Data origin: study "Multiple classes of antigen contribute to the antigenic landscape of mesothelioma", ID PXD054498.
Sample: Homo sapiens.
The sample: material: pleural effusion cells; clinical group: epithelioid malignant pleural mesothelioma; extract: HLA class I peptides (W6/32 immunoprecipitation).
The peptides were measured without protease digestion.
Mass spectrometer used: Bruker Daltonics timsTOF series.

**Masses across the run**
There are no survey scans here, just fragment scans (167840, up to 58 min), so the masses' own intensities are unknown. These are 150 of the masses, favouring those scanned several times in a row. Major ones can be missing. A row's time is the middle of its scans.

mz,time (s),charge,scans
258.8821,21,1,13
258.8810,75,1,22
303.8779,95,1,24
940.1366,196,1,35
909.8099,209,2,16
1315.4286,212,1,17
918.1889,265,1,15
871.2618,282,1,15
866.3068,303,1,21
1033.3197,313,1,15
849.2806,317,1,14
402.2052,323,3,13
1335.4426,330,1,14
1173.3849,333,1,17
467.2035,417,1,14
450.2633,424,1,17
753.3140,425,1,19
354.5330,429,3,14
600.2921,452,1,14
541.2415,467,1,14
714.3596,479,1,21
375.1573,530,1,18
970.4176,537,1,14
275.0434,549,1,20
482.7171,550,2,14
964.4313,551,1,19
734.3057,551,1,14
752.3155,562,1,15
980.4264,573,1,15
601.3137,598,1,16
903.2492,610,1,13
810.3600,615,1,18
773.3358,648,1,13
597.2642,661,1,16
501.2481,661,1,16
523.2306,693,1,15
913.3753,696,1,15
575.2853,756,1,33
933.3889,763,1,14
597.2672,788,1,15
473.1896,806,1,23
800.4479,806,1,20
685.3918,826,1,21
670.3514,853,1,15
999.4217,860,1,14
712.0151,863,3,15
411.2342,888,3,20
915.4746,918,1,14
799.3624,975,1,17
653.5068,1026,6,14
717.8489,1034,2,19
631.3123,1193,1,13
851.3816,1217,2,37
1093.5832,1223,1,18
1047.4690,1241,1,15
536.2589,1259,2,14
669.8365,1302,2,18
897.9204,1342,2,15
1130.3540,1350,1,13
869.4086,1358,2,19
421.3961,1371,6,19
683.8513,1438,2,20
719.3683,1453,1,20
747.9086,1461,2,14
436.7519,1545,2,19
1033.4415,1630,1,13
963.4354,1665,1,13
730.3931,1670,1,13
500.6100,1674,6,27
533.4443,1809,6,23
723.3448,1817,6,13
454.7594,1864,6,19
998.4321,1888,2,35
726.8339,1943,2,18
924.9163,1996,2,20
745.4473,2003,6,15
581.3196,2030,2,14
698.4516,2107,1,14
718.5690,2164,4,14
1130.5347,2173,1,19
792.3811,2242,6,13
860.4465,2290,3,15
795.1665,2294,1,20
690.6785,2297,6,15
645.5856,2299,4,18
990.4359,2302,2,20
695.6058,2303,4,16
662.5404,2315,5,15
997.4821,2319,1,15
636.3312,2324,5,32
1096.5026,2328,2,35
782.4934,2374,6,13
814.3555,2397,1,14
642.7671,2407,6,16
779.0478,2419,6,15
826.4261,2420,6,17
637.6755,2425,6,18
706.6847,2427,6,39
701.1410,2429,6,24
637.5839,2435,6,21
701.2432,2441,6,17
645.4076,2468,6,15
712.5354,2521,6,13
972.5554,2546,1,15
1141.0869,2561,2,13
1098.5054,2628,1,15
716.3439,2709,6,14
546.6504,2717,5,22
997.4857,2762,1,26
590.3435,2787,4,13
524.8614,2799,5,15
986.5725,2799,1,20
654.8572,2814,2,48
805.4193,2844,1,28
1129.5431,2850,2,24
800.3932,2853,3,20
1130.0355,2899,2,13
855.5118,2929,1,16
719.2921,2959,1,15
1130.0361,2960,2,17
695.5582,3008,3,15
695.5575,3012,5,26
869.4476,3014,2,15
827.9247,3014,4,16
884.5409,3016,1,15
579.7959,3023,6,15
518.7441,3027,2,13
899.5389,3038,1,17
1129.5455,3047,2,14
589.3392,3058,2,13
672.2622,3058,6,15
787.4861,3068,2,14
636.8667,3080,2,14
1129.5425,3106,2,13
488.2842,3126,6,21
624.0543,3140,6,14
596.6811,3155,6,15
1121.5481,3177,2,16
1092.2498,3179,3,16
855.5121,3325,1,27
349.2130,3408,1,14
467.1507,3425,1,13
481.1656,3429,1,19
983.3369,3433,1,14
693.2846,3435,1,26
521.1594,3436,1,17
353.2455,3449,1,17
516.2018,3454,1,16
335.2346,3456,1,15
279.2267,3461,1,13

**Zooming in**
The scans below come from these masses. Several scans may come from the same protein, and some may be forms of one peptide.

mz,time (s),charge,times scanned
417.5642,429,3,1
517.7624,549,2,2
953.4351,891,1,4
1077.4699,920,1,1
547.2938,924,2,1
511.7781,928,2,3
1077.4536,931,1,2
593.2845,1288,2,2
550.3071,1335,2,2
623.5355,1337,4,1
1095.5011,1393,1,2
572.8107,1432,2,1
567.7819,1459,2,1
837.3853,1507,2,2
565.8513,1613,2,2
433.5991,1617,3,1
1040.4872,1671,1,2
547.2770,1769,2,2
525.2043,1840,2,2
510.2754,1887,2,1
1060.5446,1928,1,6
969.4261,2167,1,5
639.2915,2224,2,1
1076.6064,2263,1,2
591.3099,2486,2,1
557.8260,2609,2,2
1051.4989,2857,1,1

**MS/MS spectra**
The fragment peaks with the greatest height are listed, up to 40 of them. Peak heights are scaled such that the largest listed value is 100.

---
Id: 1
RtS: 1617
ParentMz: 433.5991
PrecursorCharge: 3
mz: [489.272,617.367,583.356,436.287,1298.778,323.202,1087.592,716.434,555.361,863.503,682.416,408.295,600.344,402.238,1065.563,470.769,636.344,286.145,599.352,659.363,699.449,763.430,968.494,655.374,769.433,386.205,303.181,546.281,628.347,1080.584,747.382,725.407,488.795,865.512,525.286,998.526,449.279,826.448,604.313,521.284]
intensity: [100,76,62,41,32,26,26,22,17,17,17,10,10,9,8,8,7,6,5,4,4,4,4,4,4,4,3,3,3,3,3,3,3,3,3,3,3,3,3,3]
Candidates: unknown

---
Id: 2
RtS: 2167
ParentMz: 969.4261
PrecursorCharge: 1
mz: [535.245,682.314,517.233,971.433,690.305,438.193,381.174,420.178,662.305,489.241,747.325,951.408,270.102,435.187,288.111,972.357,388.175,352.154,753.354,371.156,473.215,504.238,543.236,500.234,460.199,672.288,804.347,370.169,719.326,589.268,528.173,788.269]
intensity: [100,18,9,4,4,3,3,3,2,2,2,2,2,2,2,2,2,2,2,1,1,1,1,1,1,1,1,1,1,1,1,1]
Candidates:
1. DTAFPGTGGF (very high)
Peak annotations: 381.17 -> y4+; 438.19 -> y5+; 535.25 -> y6+; 682.31 -> y7+; 753.35 -> y8+; 288.11 -> b3+; 435.19 -> b4+; 589.27 -> b6+; 690.31 -> b7+; 747.33 -> b8+; 804.35 -> b9+; 420.18 -> y5-H2O+; 517.23 -> y6-H2O+; 672.29 -> b7-H2O+; 662.31 -> a7+; 719.33 -> a8+; 951.41 -> prec-H2O+; 370.17 -> int. PGTGG

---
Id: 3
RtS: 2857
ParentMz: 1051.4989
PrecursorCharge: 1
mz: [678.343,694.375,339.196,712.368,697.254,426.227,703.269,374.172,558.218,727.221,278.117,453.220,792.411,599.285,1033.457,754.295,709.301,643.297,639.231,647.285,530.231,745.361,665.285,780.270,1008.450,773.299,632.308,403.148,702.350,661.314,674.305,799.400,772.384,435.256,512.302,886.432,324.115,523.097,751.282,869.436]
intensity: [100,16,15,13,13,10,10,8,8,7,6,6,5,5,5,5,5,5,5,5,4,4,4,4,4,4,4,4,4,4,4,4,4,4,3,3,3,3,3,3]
Candidates:
1. LMEPGAMRF (low)
2. EMIPQISSF (low)
More than one peptide fits the precursor and some of the fragments.
Peak annotations (top candidate): 453.22 -> y3+; 678.34 -> y6+; 374.17 -> b3+; 599.29 -> b6+; 886.43 -> b8+; 661.31 -> y6-NH3+; 1033.46 -> prec-H2O+

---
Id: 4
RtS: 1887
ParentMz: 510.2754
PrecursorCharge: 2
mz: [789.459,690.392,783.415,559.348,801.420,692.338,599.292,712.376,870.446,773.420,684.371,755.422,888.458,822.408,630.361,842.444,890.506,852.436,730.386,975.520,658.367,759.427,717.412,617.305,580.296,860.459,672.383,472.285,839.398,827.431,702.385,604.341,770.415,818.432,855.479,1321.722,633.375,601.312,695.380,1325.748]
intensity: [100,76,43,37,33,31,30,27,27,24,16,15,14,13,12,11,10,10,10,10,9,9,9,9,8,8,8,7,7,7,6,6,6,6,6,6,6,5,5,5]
Candidates:
1. ETVMRIASI (very high)
Peak annotations: 559.35 -> y5+; 690.39 -> y6+; 789.46 -> y7+; 890.51 -> y8+; 617.31 -> b5+; 730.39 -> b6+; 801.42 -> b7+; 888.46 -> b8+; 672.38 -> y6-H2O+; 599.29 -> b5-H2O+; 712.38 -> b6-H2O+; 783.42 -> b7-H2O+; 870.45 -> b8-H2O+; 702.39 -> a6+; 773.42 -> a7+; 860.46 -> a8+

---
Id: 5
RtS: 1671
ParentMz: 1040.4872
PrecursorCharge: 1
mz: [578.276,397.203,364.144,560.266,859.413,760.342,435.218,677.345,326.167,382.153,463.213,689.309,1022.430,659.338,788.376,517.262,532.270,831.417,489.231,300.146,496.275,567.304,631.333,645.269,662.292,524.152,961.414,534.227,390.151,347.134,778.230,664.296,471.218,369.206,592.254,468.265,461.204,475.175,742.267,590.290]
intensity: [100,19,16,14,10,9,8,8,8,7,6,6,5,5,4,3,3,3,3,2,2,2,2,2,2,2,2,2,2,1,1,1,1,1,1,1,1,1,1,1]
Candidates:
1. YEAVPVEAY (very high)
Peak annotations: 382.15 -> y3+; 578.28 -> y5+; 677.35 -> y6+; 364.14 -> b3+; 463.21 -> b4+; 560.27 -> b5+; 659.34 -> b6+; 788.38 -> b7+; 859.41 -> b8+; 435.22 -> a4+; 532.27 -> a5+; 631.33 -> a6+; 831.42 -> a8+; 326.17 -> int. PVE; 397.20 -> int. EAVP

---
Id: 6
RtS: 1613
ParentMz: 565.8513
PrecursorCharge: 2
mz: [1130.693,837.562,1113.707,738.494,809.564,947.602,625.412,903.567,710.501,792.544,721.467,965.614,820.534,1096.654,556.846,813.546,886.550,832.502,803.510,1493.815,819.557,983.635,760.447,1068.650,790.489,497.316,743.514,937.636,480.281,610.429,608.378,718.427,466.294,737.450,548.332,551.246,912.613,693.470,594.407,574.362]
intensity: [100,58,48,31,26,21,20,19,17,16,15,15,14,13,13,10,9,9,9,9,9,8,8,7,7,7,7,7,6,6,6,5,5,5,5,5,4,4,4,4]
Candidates:
1. QVIRKIVQF (very high)
Peak annotations: 790.49 -> y6+; 903.57 -> y7+; 497.32 -> b4+; 625.41 -> b5+; 738.49 -> b6+; 837.56 -> b7+; 965.61 -> b8+; 886.55 -> y7-NH3+; 608.38 -> b5-NH3+; 721.47 -> b6-NH3+; 819.56 -> b7-H2O+; 820.53 -> b7-NH3+; 947.60 -> b8-H2O+; 710.50 -> a6+; 809.56 -> a7+; 937.64 -> a8+; 556.85 -> prec-H2O++; 1130.69 -> prec+

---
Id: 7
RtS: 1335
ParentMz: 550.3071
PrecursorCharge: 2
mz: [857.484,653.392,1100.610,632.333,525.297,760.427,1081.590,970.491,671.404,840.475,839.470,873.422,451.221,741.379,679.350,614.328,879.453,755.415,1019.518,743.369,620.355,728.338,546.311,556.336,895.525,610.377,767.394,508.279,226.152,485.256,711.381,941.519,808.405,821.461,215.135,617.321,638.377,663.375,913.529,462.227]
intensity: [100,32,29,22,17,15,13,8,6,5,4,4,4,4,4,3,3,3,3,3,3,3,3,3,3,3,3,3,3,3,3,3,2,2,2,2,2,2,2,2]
Candidates:
1. EIPKGIEKW (very high)
Peak annotations: 462.23 -> y3+; 632.33 -> y5+; 760.43 -> y6+; 857.48 -> y7+; 525.30 -> b5+; 638.38 -> b6+; 895.53 -> b8+; 614.33 -> y5-H2O+; 839.47 -> y7-H2O+; 840.48 -> y7-NH3+; 508.28 -> b5-NH3+; 620.36 -> b6-H2O+; 215.14 -> a2+; 610.38 -> a6+; 226.15 -> int. PK; 653.39 -> int. PKGIEK

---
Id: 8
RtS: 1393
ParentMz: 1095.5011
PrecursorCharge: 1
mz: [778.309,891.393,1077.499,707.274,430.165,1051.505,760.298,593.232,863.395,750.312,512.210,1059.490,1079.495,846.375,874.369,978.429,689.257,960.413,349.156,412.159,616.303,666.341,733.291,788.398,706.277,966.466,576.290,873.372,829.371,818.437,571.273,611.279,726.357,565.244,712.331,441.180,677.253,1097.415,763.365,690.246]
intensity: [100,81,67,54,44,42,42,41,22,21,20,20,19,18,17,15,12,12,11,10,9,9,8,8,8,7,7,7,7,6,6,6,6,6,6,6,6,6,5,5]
Candidates:
1. EHYYNAISV (very high)
Peak annotations: 666.34 -> y6+; 966.47 -> y8+; 430.17 -> b3+; 593.23 -> b4+; 707.27 -> b5+; 778.31 -> b6+; 891.39 -> b7+; 978.43 -> b8+; 689.26 -> b5-H2O+; 690.25 -> b5-NH3+; 760.30 -> b6-H2O+; 874.37 -> b7-NH3+; 960.41 -> b8-H2O+; 565.24 -> a4+; 750.31 -> a6+; 863.40 -> a7+; 1077.50 -> prec-H2O+; 441.18 -> int. YYN; 512.21 -> int. YYNA

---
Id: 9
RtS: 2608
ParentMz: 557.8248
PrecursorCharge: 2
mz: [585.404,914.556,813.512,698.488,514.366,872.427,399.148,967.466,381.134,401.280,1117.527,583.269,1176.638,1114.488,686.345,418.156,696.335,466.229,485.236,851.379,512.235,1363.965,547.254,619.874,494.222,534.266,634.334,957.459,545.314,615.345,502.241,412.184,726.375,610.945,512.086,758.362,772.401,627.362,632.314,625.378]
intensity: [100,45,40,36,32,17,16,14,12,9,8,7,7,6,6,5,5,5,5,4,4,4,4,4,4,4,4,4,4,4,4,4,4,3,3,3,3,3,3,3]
Candidates:
1. EATDIALLLR (very high)
Peak annotations: 401.28 -> y3+; 514.37 -> y4+; 585.40 -> y5+; 698.49 -> y6+; 813.51 -> y7+; 914.56 -> y8+; 399.15 -> b4-H2O+; 512.24 -> b5-H2O+; 583.27 -> b6-H2O+

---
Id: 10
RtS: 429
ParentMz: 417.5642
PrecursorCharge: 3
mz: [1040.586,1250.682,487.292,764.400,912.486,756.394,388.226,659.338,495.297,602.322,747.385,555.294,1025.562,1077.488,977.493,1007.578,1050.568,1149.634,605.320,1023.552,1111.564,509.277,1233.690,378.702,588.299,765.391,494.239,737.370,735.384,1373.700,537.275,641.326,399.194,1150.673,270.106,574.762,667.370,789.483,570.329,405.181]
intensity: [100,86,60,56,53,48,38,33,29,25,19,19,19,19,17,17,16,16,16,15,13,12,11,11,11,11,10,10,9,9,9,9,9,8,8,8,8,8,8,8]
Candidates:
1. [-17.0265]-QVKRPGDVNVR (very high)
Peak annotations: 388.23 -> y3+; 487.29 -> y4+; 602.32 -> y5+; 659.34 -> y6+; 756.39 -> y7+; 378.70 -> y7++; 912.49 -> y8+; 1040.59 -> y9+; 570.33 -> y10++; 495.30 -> b4+; 764.40 -> b7+; 977.49 -> b9+; 641.33 -> y6-H2O+; 1023.55 -> y9-NH3+; 1250.68 -> prec+; 270.11 -> int. PGD; 765.39 -> b7+ isotope

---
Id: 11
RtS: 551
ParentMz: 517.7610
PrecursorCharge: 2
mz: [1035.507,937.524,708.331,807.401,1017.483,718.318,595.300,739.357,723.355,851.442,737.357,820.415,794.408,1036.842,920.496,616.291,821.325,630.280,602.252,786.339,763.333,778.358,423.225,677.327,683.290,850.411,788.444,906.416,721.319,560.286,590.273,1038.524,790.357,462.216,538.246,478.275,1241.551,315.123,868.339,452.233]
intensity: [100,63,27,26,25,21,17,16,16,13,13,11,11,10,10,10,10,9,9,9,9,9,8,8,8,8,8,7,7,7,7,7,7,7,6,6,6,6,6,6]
Candidates: not identified

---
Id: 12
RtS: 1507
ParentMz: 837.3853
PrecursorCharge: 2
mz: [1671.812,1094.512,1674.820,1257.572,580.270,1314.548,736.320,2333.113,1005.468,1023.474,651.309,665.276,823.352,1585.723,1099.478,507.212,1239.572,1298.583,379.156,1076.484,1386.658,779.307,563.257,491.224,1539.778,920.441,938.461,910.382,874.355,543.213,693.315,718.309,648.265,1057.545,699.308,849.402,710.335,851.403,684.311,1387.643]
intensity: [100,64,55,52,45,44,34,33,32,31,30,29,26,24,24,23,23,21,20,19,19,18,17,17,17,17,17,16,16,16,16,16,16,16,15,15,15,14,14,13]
Candidates:
1. SYGAQSAASSLAYGAQAA (very high)
Peak annotations: 580.27 -> y6+; 651.31 -> y7+; 851.40 -> y9+; 938.46 -> y10+; 379.16 -> b4+; 507.21 -> b5+; 665.28 -> b7+; 736.32 -> b8+; 823.35 -> b9+; 910.38 -> b10+; 1023.47 -> b11+; 1094.51 -> b12+; 1257.57 -> b13+; 1314.55 -> b14+; 563.26 -> y6-NH3+; 920.44 -> y10-H2O+; 648.27 -> b7-NH3+; 718.31 -> b8-H2O+; 1005.47 -> b11-H2O+; 1076.48 -> b12-H2O+; 1239.57 -> b13-H2O+

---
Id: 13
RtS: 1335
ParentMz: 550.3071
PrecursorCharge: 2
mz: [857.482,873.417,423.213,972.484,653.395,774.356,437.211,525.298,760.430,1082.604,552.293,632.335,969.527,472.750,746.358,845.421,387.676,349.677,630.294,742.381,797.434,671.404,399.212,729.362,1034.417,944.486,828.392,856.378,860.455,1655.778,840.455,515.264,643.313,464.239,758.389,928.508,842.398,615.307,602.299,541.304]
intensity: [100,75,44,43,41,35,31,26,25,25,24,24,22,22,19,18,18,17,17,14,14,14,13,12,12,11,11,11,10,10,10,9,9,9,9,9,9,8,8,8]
The same precursor as scan 7 and at about the same time. Recurring here: that scan's b5+, y5+, y6+ and y7+.
Candidates:
1. EIPKGIEKW (very high)
Peak annotations: 632.34 -> y5+; 760.43 -> y6+; 857.48 -> y7+; 525.30 -> b5+; 615.31 -> y5-NH3+; 840.46 -> y7-NH3+; 541.30 -> prec-H2O++; 653.40 -> int. PKGIEK

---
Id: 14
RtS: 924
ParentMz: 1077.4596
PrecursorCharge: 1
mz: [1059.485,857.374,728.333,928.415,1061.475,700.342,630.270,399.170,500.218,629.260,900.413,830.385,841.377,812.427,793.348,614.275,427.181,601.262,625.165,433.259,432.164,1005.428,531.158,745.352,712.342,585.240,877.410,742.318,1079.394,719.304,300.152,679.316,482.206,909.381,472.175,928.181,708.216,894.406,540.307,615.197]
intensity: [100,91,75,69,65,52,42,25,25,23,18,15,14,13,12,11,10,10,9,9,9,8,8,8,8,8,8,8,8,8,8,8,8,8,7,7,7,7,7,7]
Candidates:
1. FHNTEVEAM (very high)
Peak annotations: 679.32 -> y6+; 793.35 -> y7+; 399.17 -> b3+; 500.22 -> b4+; 629.26 -> b5+; 728.33 -> b6+; 857.37 -> b7+; 928.42 -> b8+; 482.21 -> b4-H2O+; 601.26 -> a5+; 700.34 -> a6+; 900.41 -> a8+; 1059.49 -> prec-H2O+; 300.15 -> int. VEA

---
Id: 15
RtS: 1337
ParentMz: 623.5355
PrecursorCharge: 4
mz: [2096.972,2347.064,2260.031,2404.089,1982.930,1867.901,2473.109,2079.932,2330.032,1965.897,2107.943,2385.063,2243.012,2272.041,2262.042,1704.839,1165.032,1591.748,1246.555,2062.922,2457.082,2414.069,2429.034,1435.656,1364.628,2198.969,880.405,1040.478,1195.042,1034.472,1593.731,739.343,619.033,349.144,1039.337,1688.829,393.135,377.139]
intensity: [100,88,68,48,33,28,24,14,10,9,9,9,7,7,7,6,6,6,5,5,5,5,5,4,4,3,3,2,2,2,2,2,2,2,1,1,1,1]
Candidates:
1. SGSYNDYLRAAQMHSGYQRRM (very high)
Peak annotations: 1364.63 -> y11+; 1435.66 -> y12+; 1591.75 -> y13+; 1704.84 -> y14+; 1867.90 -> y15+; 1982.93 -> y16+; 2096.97 -> y17+; 2260.03 -> y18+; 2347.06 -> y19+; 2404.09 -> y20+; 880.41 -> y7-NH3+; 1965.90 -> y16-NH3+; 2079.93 -> y17-NH3+; 1040.48 -> y17-NH3++; 2243.01 -> y18-NH3+; 2330.03 -> y19-NH3+; 1165.03 -> y19-H2O++; 377.14 -> b4-H2O+; 619.03 -> prec-H2O++++; 349.14 -> int. GYQ; 393.14 -> int. YND

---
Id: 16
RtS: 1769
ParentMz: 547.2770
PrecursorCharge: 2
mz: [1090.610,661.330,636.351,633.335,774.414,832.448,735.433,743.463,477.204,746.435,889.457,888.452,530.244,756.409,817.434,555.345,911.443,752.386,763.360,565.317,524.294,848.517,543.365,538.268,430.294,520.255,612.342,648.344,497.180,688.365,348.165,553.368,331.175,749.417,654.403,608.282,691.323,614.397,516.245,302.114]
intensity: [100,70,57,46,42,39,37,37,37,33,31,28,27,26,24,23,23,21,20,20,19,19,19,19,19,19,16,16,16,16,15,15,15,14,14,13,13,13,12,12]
Candidates:
1. FAELISLDW (moderate)
2. AFEILSREE (very low)
More than one peptide fits the precursor and some of the fragments.
Peak annotations (top candidate): 520.26 -> y4+; 633.34 -> y5+; 746.44 -> y6+; 348.17 -> b3+; 661.33 -> b6+; 774.41 -> b7+; 889.46 -> b8+; 302.11 -> y2-H2O+; 756.41 -> b7-H2O+; 538.27 -> prec-H2O++

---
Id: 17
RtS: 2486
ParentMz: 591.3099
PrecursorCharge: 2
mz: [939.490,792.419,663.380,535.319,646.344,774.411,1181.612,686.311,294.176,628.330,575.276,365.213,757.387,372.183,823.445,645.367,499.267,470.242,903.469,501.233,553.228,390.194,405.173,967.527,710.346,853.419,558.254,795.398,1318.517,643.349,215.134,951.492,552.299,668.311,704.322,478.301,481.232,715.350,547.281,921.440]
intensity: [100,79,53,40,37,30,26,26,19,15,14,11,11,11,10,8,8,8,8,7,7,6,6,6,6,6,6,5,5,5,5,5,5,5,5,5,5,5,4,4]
Candidates:
1. ELFEQGLAKF (very high)
Peak annotations: 294.18 -> y2+; 365.21 -> y3+; 478.30 -> y4+; 535.32 -> y5+; 663.38 -> y6+; 792.42 -> y7+; 939.49 -> y8+; 470.24 -> y8++; 390.19 -> b3+; 704.32 -> b6+; 646.34 -> y6-NH3+; 774.41 -> y7-H2O+; 372.18 -> b3-H2O+; 501.23 -> b4-H2O+; 686.31 -> b6-H2O+; 215.13 -> a2+; 1181.61 -> prec+; 405.17 -> int. FEQ

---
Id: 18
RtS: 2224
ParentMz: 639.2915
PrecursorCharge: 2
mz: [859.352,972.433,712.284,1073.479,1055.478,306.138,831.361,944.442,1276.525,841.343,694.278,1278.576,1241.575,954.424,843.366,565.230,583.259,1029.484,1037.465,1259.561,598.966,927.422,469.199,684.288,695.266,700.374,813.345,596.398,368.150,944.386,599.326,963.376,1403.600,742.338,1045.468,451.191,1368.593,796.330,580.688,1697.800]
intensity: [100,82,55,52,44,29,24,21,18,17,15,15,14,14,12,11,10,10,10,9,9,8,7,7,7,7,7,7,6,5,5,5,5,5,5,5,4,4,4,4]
Candidates:
1. ETHTNEFITW (very high)
Peak annotations: 306.14 -> y2+; 368.15 -> b3+; 469.20 -> b4+; 712.28 -> b6+; 859.35 -> b7+; 972.43 -> b8+; 1073.48 -> b9+; 1029.48 -> y8-H2O+; 451.19 -> b4-H2O+; 565.23 -> b5-H2O+; 694.28 -> b6-H2O+; 695.27 -> b6-NH3+; 841.34 -> b7-H2O+; 954.42 -> b8-H2O+; 1055.48 -> b9-H2O+; 684.29 -> a6+; 831.36 -> a7+; 944.44 -> a8+

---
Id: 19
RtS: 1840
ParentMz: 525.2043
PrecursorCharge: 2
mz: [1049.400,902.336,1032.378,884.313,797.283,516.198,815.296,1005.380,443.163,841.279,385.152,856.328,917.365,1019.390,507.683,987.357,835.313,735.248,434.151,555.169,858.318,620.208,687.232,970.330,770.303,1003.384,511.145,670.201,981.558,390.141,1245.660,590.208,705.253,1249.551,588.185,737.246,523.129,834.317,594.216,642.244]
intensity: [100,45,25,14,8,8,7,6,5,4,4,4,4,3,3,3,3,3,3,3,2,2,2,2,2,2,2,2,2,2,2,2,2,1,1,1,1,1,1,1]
Candidates: unassigned

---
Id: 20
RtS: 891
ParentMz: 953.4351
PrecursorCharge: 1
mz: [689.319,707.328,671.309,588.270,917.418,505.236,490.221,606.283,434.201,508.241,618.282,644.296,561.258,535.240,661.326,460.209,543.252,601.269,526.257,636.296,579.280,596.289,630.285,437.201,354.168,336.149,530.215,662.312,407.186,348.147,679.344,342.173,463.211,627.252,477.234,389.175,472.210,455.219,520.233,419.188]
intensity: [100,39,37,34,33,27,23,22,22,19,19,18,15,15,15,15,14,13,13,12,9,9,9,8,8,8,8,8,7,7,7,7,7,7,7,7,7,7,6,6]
Candidates:
1. YAAQATTPM (very high)
Peak annotations: 520.23 -> y5+; 434.20 -> b4+; 505.24 -> b5+; 606.28 -> b6+; 707.33 -> b7+; 630.29 -> y6-H2O+; 588.27 -> b6-H2O+; 689.32 -> b7-H2O+; 477.23 -> a5+; 679.34 -> a7+; 342.17 -> int. AAQA

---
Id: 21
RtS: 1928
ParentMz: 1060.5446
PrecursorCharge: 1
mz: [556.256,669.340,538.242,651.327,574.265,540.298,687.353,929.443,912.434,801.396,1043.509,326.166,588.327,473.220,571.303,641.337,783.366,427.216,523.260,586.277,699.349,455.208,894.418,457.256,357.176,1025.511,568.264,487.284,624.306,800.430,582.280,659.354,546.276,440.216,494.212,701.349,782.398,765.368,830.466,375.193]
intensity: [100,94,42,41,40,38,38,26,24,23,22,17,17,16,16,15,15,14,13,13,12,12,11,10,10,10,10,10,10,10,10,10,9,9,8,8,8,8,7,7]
Candidates:
1. ETIETINQL (very high)
Peak annotations: 487.28 -> y4+; 588.33 -> y5+; 830.47 -> y7+; 473.22 -> b4+; 574.27 -> b5+; 687.35 -> b6+; 801.40 -> b7+; 929.44 -> b8+; 571.30 -> y5-NH3+; 699.35 -> y6-H2O+; 455.21 -> b4-H2O+; 556.26 -> b5-H2O+; 669.34 -> b6-H2O+; 783.37 -> b7-H2O+; 912.43 -> b8-NH3+; 546.28 -> a5+; 659.35 -> a6+; 1043.51 -> prec-NH3+; 457.26 -> int. IETI

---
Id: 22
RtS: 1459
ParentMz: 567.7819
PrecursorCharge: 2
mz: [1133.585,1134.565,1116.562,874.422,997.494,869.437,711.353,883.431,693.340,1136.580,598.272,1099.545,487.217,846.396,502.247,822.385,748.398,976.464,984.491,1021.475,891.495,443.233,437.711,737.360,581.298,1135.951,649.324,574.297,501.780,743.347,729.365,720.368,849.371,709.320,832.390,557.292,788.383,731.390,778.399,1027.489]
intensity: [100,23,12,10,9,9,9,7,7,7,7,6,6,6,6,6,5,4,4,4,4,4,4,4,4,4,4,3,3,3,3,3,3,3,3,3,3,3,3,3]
Candidates:
1. HQCTKLYEL (high)
Peak annotations: 869.44 -> y7+; 997.49 -> y8+; 598.27 -> b5+; 711.35 -> b6+; 874.42 -> b7+; 437.71 -> b7++; 693.34 -> b6-H2O+; 1134.57 -> prec+

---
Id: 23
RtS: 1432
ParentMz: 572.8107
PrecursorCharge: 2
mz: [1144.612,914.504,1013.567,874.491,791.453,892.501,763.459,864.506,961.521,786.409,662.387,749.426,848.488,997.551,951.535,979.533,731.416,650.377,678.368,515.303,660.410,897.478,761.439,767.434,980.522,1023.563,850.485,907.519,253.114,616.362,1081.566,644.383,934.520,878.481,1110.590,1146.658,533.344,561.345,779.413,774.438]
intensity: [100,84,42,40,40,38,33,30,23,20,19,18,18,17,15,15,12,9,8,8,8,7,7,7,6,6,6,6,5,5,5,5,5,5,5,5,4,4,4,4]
Candidates:
1. MVKRYLTSF (very high)
Peak annotations: 253.11 -> y2+; 786.41 -> y6+; 914.50 -> y7+; 1013.57 -> y8+; 515.30 -> b4+; 678.37 -> b5+; 791.45 -> b6+; 892.50 -> b7+; 979.53 -> b8+; 897.48 -> y7-NH3+; 774.44 -> b6-NH3+; 874.49 -> b7-H2O+; 961.52 -> b8-H2O+; 650.38 -> a5+; 763.46 -> a6+; 864.51 -> a7+; 951.54 -> a8+; 1144.61 -> prec+; 561.35 -> int. KRYL; 980.52 -> b8+ isotope

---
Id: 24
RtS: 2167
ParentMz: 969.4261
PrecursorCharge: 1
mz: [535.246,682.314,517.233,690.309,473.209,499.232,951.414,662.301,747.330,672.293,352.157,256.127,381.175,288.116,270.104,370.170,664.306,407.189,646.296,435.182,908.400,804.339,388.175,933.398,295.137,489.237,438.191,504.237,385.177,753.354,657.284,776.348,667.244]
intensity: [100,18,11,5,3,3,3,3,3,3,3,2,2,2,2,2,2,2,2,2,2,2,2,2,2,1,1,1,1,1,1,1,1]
Same precursor as scan 2 and at about the same time. Shared peaks include that scan's b7+, b8+, b9+, y4+, y5+, y6+, y7+ and y8+.
Candidates:
1. DTAFPGTGGF (very high)
Peak annotations: 381.18 -> y4+; 438.19 -> y5+; 535.25 -> y6+; 682.31 -> y7+; 753.35 -> y8+; 288.12 -> b3+; 435.18 -> b4+; 690.31 -> b7+; 747.33 -> b8+; 804.34 -> b9+; 517.23 -> y6-H2O+; 664.31 -> y7-H2O+; 672.29 -> b7-H2O+; 407.19 -> a4+; 662.30 -> a7+; 776.35 -> a9+; 951.41 -> prec-H2O+; 256.13 -> int. PGT; 370.17 -> int. PGTGG

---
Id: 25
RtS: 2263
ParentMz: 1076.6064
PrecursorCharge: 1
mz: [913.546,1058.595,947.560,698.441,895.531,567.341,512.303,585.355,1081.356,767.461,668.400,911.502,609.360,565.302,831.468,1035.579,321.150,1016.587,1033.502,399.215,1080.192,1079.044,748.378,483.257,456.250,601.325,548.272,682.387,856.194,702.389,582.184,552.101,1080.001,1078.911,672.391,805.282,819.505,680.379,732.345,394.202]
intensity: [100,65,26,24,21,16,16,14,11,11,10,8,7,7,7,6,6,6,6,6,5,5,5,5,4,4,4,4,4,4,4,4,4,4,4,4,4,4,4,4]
Candidates:
1. EVIGLLGGRY (very high)
Peak annotations: 565.30 -> y5+; 947.56 -> y9+; 399.22 -> b4+; 512.30 -> b5+; 682.39 -> b7+; 895.53 -> b9+; 548.27 -> y5-NH3+; 831.47 -> y8-NH3+; 1058.60 -> prec-H2O+

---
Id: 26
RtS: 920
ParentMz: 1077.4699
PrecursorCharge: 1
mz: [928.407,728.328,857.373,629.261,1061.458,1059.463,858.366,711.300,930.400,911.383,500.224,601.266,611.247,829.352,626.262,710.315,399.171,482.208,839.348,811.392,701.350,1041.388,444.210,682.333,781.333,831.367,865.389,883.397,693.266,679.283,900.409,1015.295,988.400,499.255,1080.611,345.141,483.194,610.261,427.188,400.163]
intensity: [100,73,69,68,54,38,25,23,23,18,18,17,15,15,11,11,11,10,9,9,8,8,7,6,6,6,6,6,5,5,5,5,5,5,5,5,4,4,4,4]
The same precursor as scan 14 and at about the same time. Recurring here: scan 14's b3+, b4+, b5+, b6+, b7+ and b8+.
Candidates:
1. FHNTEVEAM (very high)
Peak annotations: 679.28 -> y6+; 930.40 -> y8+; 399.17 -> b3+; 500.22 -> b4+; 629.26 -> b5+; 728.33 -> b6+; 857.37 -> b7+; 928.41 -> b8+; 482.21 -> b4-H2O+; 483.19 -> b4-NH3+; 611.25 -> b5-H2O+; 710.32 -> b6-H2O+; 711.30 -> b6-NH3+; 839.35 -> b7-H2O+; 911.38 -> b8-NH3+; 601.27 -> a5+; 900.41 -> a8+; 1059.46 -> prec-H2O+; 345.14 -> int. NTE; 444.21 -> int. NTEV; 858.37 -> b7+ isotope

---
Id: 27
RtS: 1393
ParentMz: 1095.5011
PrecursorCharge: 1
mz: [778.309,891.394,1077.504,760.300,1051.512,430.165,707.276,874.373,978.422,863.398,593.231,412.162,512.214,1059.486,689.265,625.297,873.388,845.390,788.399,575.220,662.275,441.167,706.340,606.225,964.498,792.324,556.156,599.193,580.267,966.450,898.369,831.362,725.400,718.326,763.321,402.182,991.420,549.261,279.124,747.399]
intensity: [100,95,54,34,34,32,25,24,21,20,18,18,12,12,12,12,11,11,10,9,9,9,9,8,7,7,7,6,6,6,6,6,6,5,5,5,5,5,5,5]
Same precursor as scan 8 and at about the same time. The peaks in common include scan 8's b3+, b4+, b5+, b6+, b7+, b8+ and y8+.
Candidates:
1. EHYYNAISV (very high)
Peak annotations: 966.45 -> y8+; 430.17 -> b3+; 593.23 -> b4+; 707.28 -> b5+; 778.31 -> b6+; 891.39 -> b7+; 978.42 -> b8+; 575.22 -> b4-H2O+; 689.27 -> b5-H2O+; 760.30 -> b6-H2O+; 873.39 -> b7-H2O+; 874.37 -> b7-NH3+; 863.40 -> a7+; 1077.50 -> prec-H2O+; 441.17 -> int. YYN; 512.21 -> int. YYNA

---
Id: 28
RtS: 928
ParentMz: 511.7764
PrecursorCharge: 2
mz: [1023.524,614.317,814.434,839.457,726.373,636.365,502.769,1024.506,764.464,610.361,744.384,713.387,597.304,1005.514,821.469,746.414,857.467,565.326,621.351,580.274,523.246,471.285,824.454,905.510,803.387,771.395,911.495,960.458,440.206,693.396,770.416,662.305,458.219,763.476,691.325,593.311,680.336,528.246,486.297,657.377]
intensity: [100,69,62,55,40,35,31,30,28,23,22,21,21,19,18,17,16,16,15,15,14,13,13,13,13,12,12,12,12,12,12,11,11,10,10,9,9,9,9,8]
Candidates:
1. EEKATGKLF (very high)
Peak annotations: 565.33 -> y5+; 636.37 -> y6+; 764.46 -> y7+; 458.22 -> b4+; 744.38 -> b7+; 857.47 -> b8+; 440.21 -> b4-H2O+; 726.37 -> b7-H2O+; 839.46 -> b8-H2O+; 502.77 -> prec-H2O++

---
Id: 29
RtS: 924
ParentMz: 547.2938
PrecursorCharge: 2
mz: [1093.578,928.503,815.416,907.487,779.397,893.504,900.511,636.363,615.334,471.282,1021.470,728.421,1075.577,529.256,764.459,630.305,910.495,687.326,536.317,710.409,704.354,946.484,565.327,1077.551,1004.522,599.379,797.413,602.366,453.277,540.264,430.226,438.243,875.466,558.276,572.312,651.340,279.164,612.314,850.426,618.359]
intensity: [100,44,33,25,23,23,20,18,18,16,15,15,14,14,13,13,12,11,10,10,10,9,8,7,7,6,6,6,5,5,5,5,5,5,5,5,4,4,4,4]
Compared with scan 28, this peptide measures about 71.03 Da heavier. Recurring here: scan 28's y5+, y6+ and y7+. Moved by the same mass: that scan's b4+ to 529.26 (b5+ here), b7+ to 815.42 (b8+ here), b8+ to 928.50 (b9+ here).
Candidates:
1. AEEKATGKLF (very high)
Peak annotations: 279.16 -> y2+; 565.33 -> y5+; 636.36 -> y6+; 764.46 -> y7+; 893.50 -> y8+; 529.26 -> b5+; 630.31 -> b6+; 687.33 -> b7+; 815.42 -> b8+; 928.50 -> b9+; 618.36 -> y6-H2O+; 438.24 -> y8-H2O++; 1004.52 -> y9-H2O+; 797.41 -> b8-H2O+; 910.50 -> b9-H2O+; 900.51 -> a9+; 1093.58 -> prec+; 430.23 -> int. EKAT

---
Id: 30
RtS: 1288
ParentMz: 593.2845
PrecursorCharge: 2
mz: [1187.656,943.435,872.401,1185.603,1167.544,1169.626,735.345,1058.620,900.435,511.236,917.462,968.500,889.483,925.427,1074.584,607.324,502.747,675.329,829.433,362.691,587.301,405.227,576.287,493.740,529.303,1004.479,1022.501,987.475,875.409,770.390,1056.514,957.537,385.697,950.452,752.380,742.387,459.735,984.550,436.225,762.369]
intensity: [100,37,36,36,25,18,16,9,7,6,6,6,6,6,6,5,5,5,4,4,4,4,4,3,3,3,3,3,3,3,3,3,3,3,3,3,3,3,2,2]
Candidates:
1. ELAHRYFSY (very high)
Peak annotations: 735.35 -> y5+; 872.40 -> y6+; 943.44 -> y7+; 1056.51 -> y8+; 607.32 -> b5+; 770.39 -> b6+; 385.70 -> b6++; 917.46 -> b7+; 1004.48 -> b8+; 502.75 -> b8++; 925.43 -> y7-H2O+; 752.38 -> b6-H2O+; 900.44 -> b7-NH3+; 987.48 -> b8-NH3+; 493.74 -> b8-H2O++; 742.39 -> a6+

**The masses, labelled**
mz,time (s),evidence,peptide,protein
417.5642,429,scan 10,[-17.0265]-QVKRPGDVNVR,SMARCD1
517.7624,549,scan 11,not assigned,-
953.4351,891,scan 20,YAAQATTPM,RBM14
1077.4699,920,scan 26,FHNTEVEAM,CTR9
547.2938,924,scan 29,AEEKATGKLF,CAMK1D
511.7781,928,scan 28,EEKATGKLF,CAMK1D
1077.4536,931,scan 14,FHNTEVEAM,CTR9
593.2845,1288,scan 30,ELAHRYFSY,CTR9
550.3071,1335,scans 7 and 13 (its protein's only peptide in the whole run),EIPKGIEKW,TRMT11 (rests on one peptide)
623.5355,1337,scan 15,SGSYNDYLRAAQMHSGYQRRM,RBM14
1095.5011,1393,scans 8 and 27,EHYYNAISV,CTR9
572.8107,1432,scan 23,MVKRYLTSF,CENPB
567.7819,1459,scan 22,HQCTKLYEL,ENC1
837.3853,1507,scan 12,SYGAQSAASSLAYGAQAA,RBM14
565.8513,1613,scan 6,QVIRKIVQF,HSF2
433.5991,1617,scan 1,not assigned,-
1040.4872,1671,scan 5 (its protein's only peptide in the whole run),YEAVPVEAY,GPKOW (rests on one peptide)
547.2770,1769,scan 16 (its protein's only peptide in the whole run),FAELISLDW (uncertain),"NLRP13, if the peptide is right (rests on one peptide)"
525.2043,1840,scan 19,not assigned,-
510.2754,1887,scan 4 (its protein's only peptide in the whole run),ETVMRIASI,LACTB (rests on one peptide)
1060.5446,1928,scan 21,ETIETINQL,SMARCD1
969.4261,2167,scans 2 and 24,DTAFPGTGGF,RBM14
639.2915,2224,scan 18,ETHTNEFITW,HSF2
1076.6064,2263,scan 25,EVIGLLGGRY,MYSM1
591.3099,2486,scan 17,ELFEQGLAKF,MYSM1
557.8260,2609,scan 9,EATDIALLLR,DCTN1
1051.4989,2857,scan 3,LMEPGAMRF (only a guess),-

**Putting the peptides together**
- Scans 2, 12, 15, 20 and 24: 4 peptides of RNA-binding protein 14 (RBM14, Q96PK6). These scans cover residues 172-181, 383-400, 449-457 and 649-669 of its 669 residues.
- Scans 6 and 18: 2 peptides of Heat shock factor protein 2 (HSF2, Q03933). These scans cover residues 20-29 and 173-181 of its 536 residues.
- Scans 8, 14, 26, 27 and 30: 3 peptides of RNA polymerase-associated protein CTR9 homolog (CTR9, Q6PD62). These scans cover residues 296-304, 489-497 and 787-795 of its 1173 residues.
- Scans 10 and 21: 2 peptides of SWI/SNF-related matrix-associated actin-dependent regulator of chromatin subfamily D member 1 (SMARCD1, Q96GM5). These scans cover residues 271-281 and 426-434 of its 515 residues.
- Scans 17 and 25: 2 peptides of Deubiquitinase MYSM1 (MYSM1, Q5VVJ2). These scans cover residues 127-136 and 597-606 of its 828 residues.
- Scans 28 and 29: 2 peptides of Calcium/calmodulin-dependent protein kinase type 1D (CAMK1D, Q8IU85). These scans cover residues 40-49 of its 385 residues.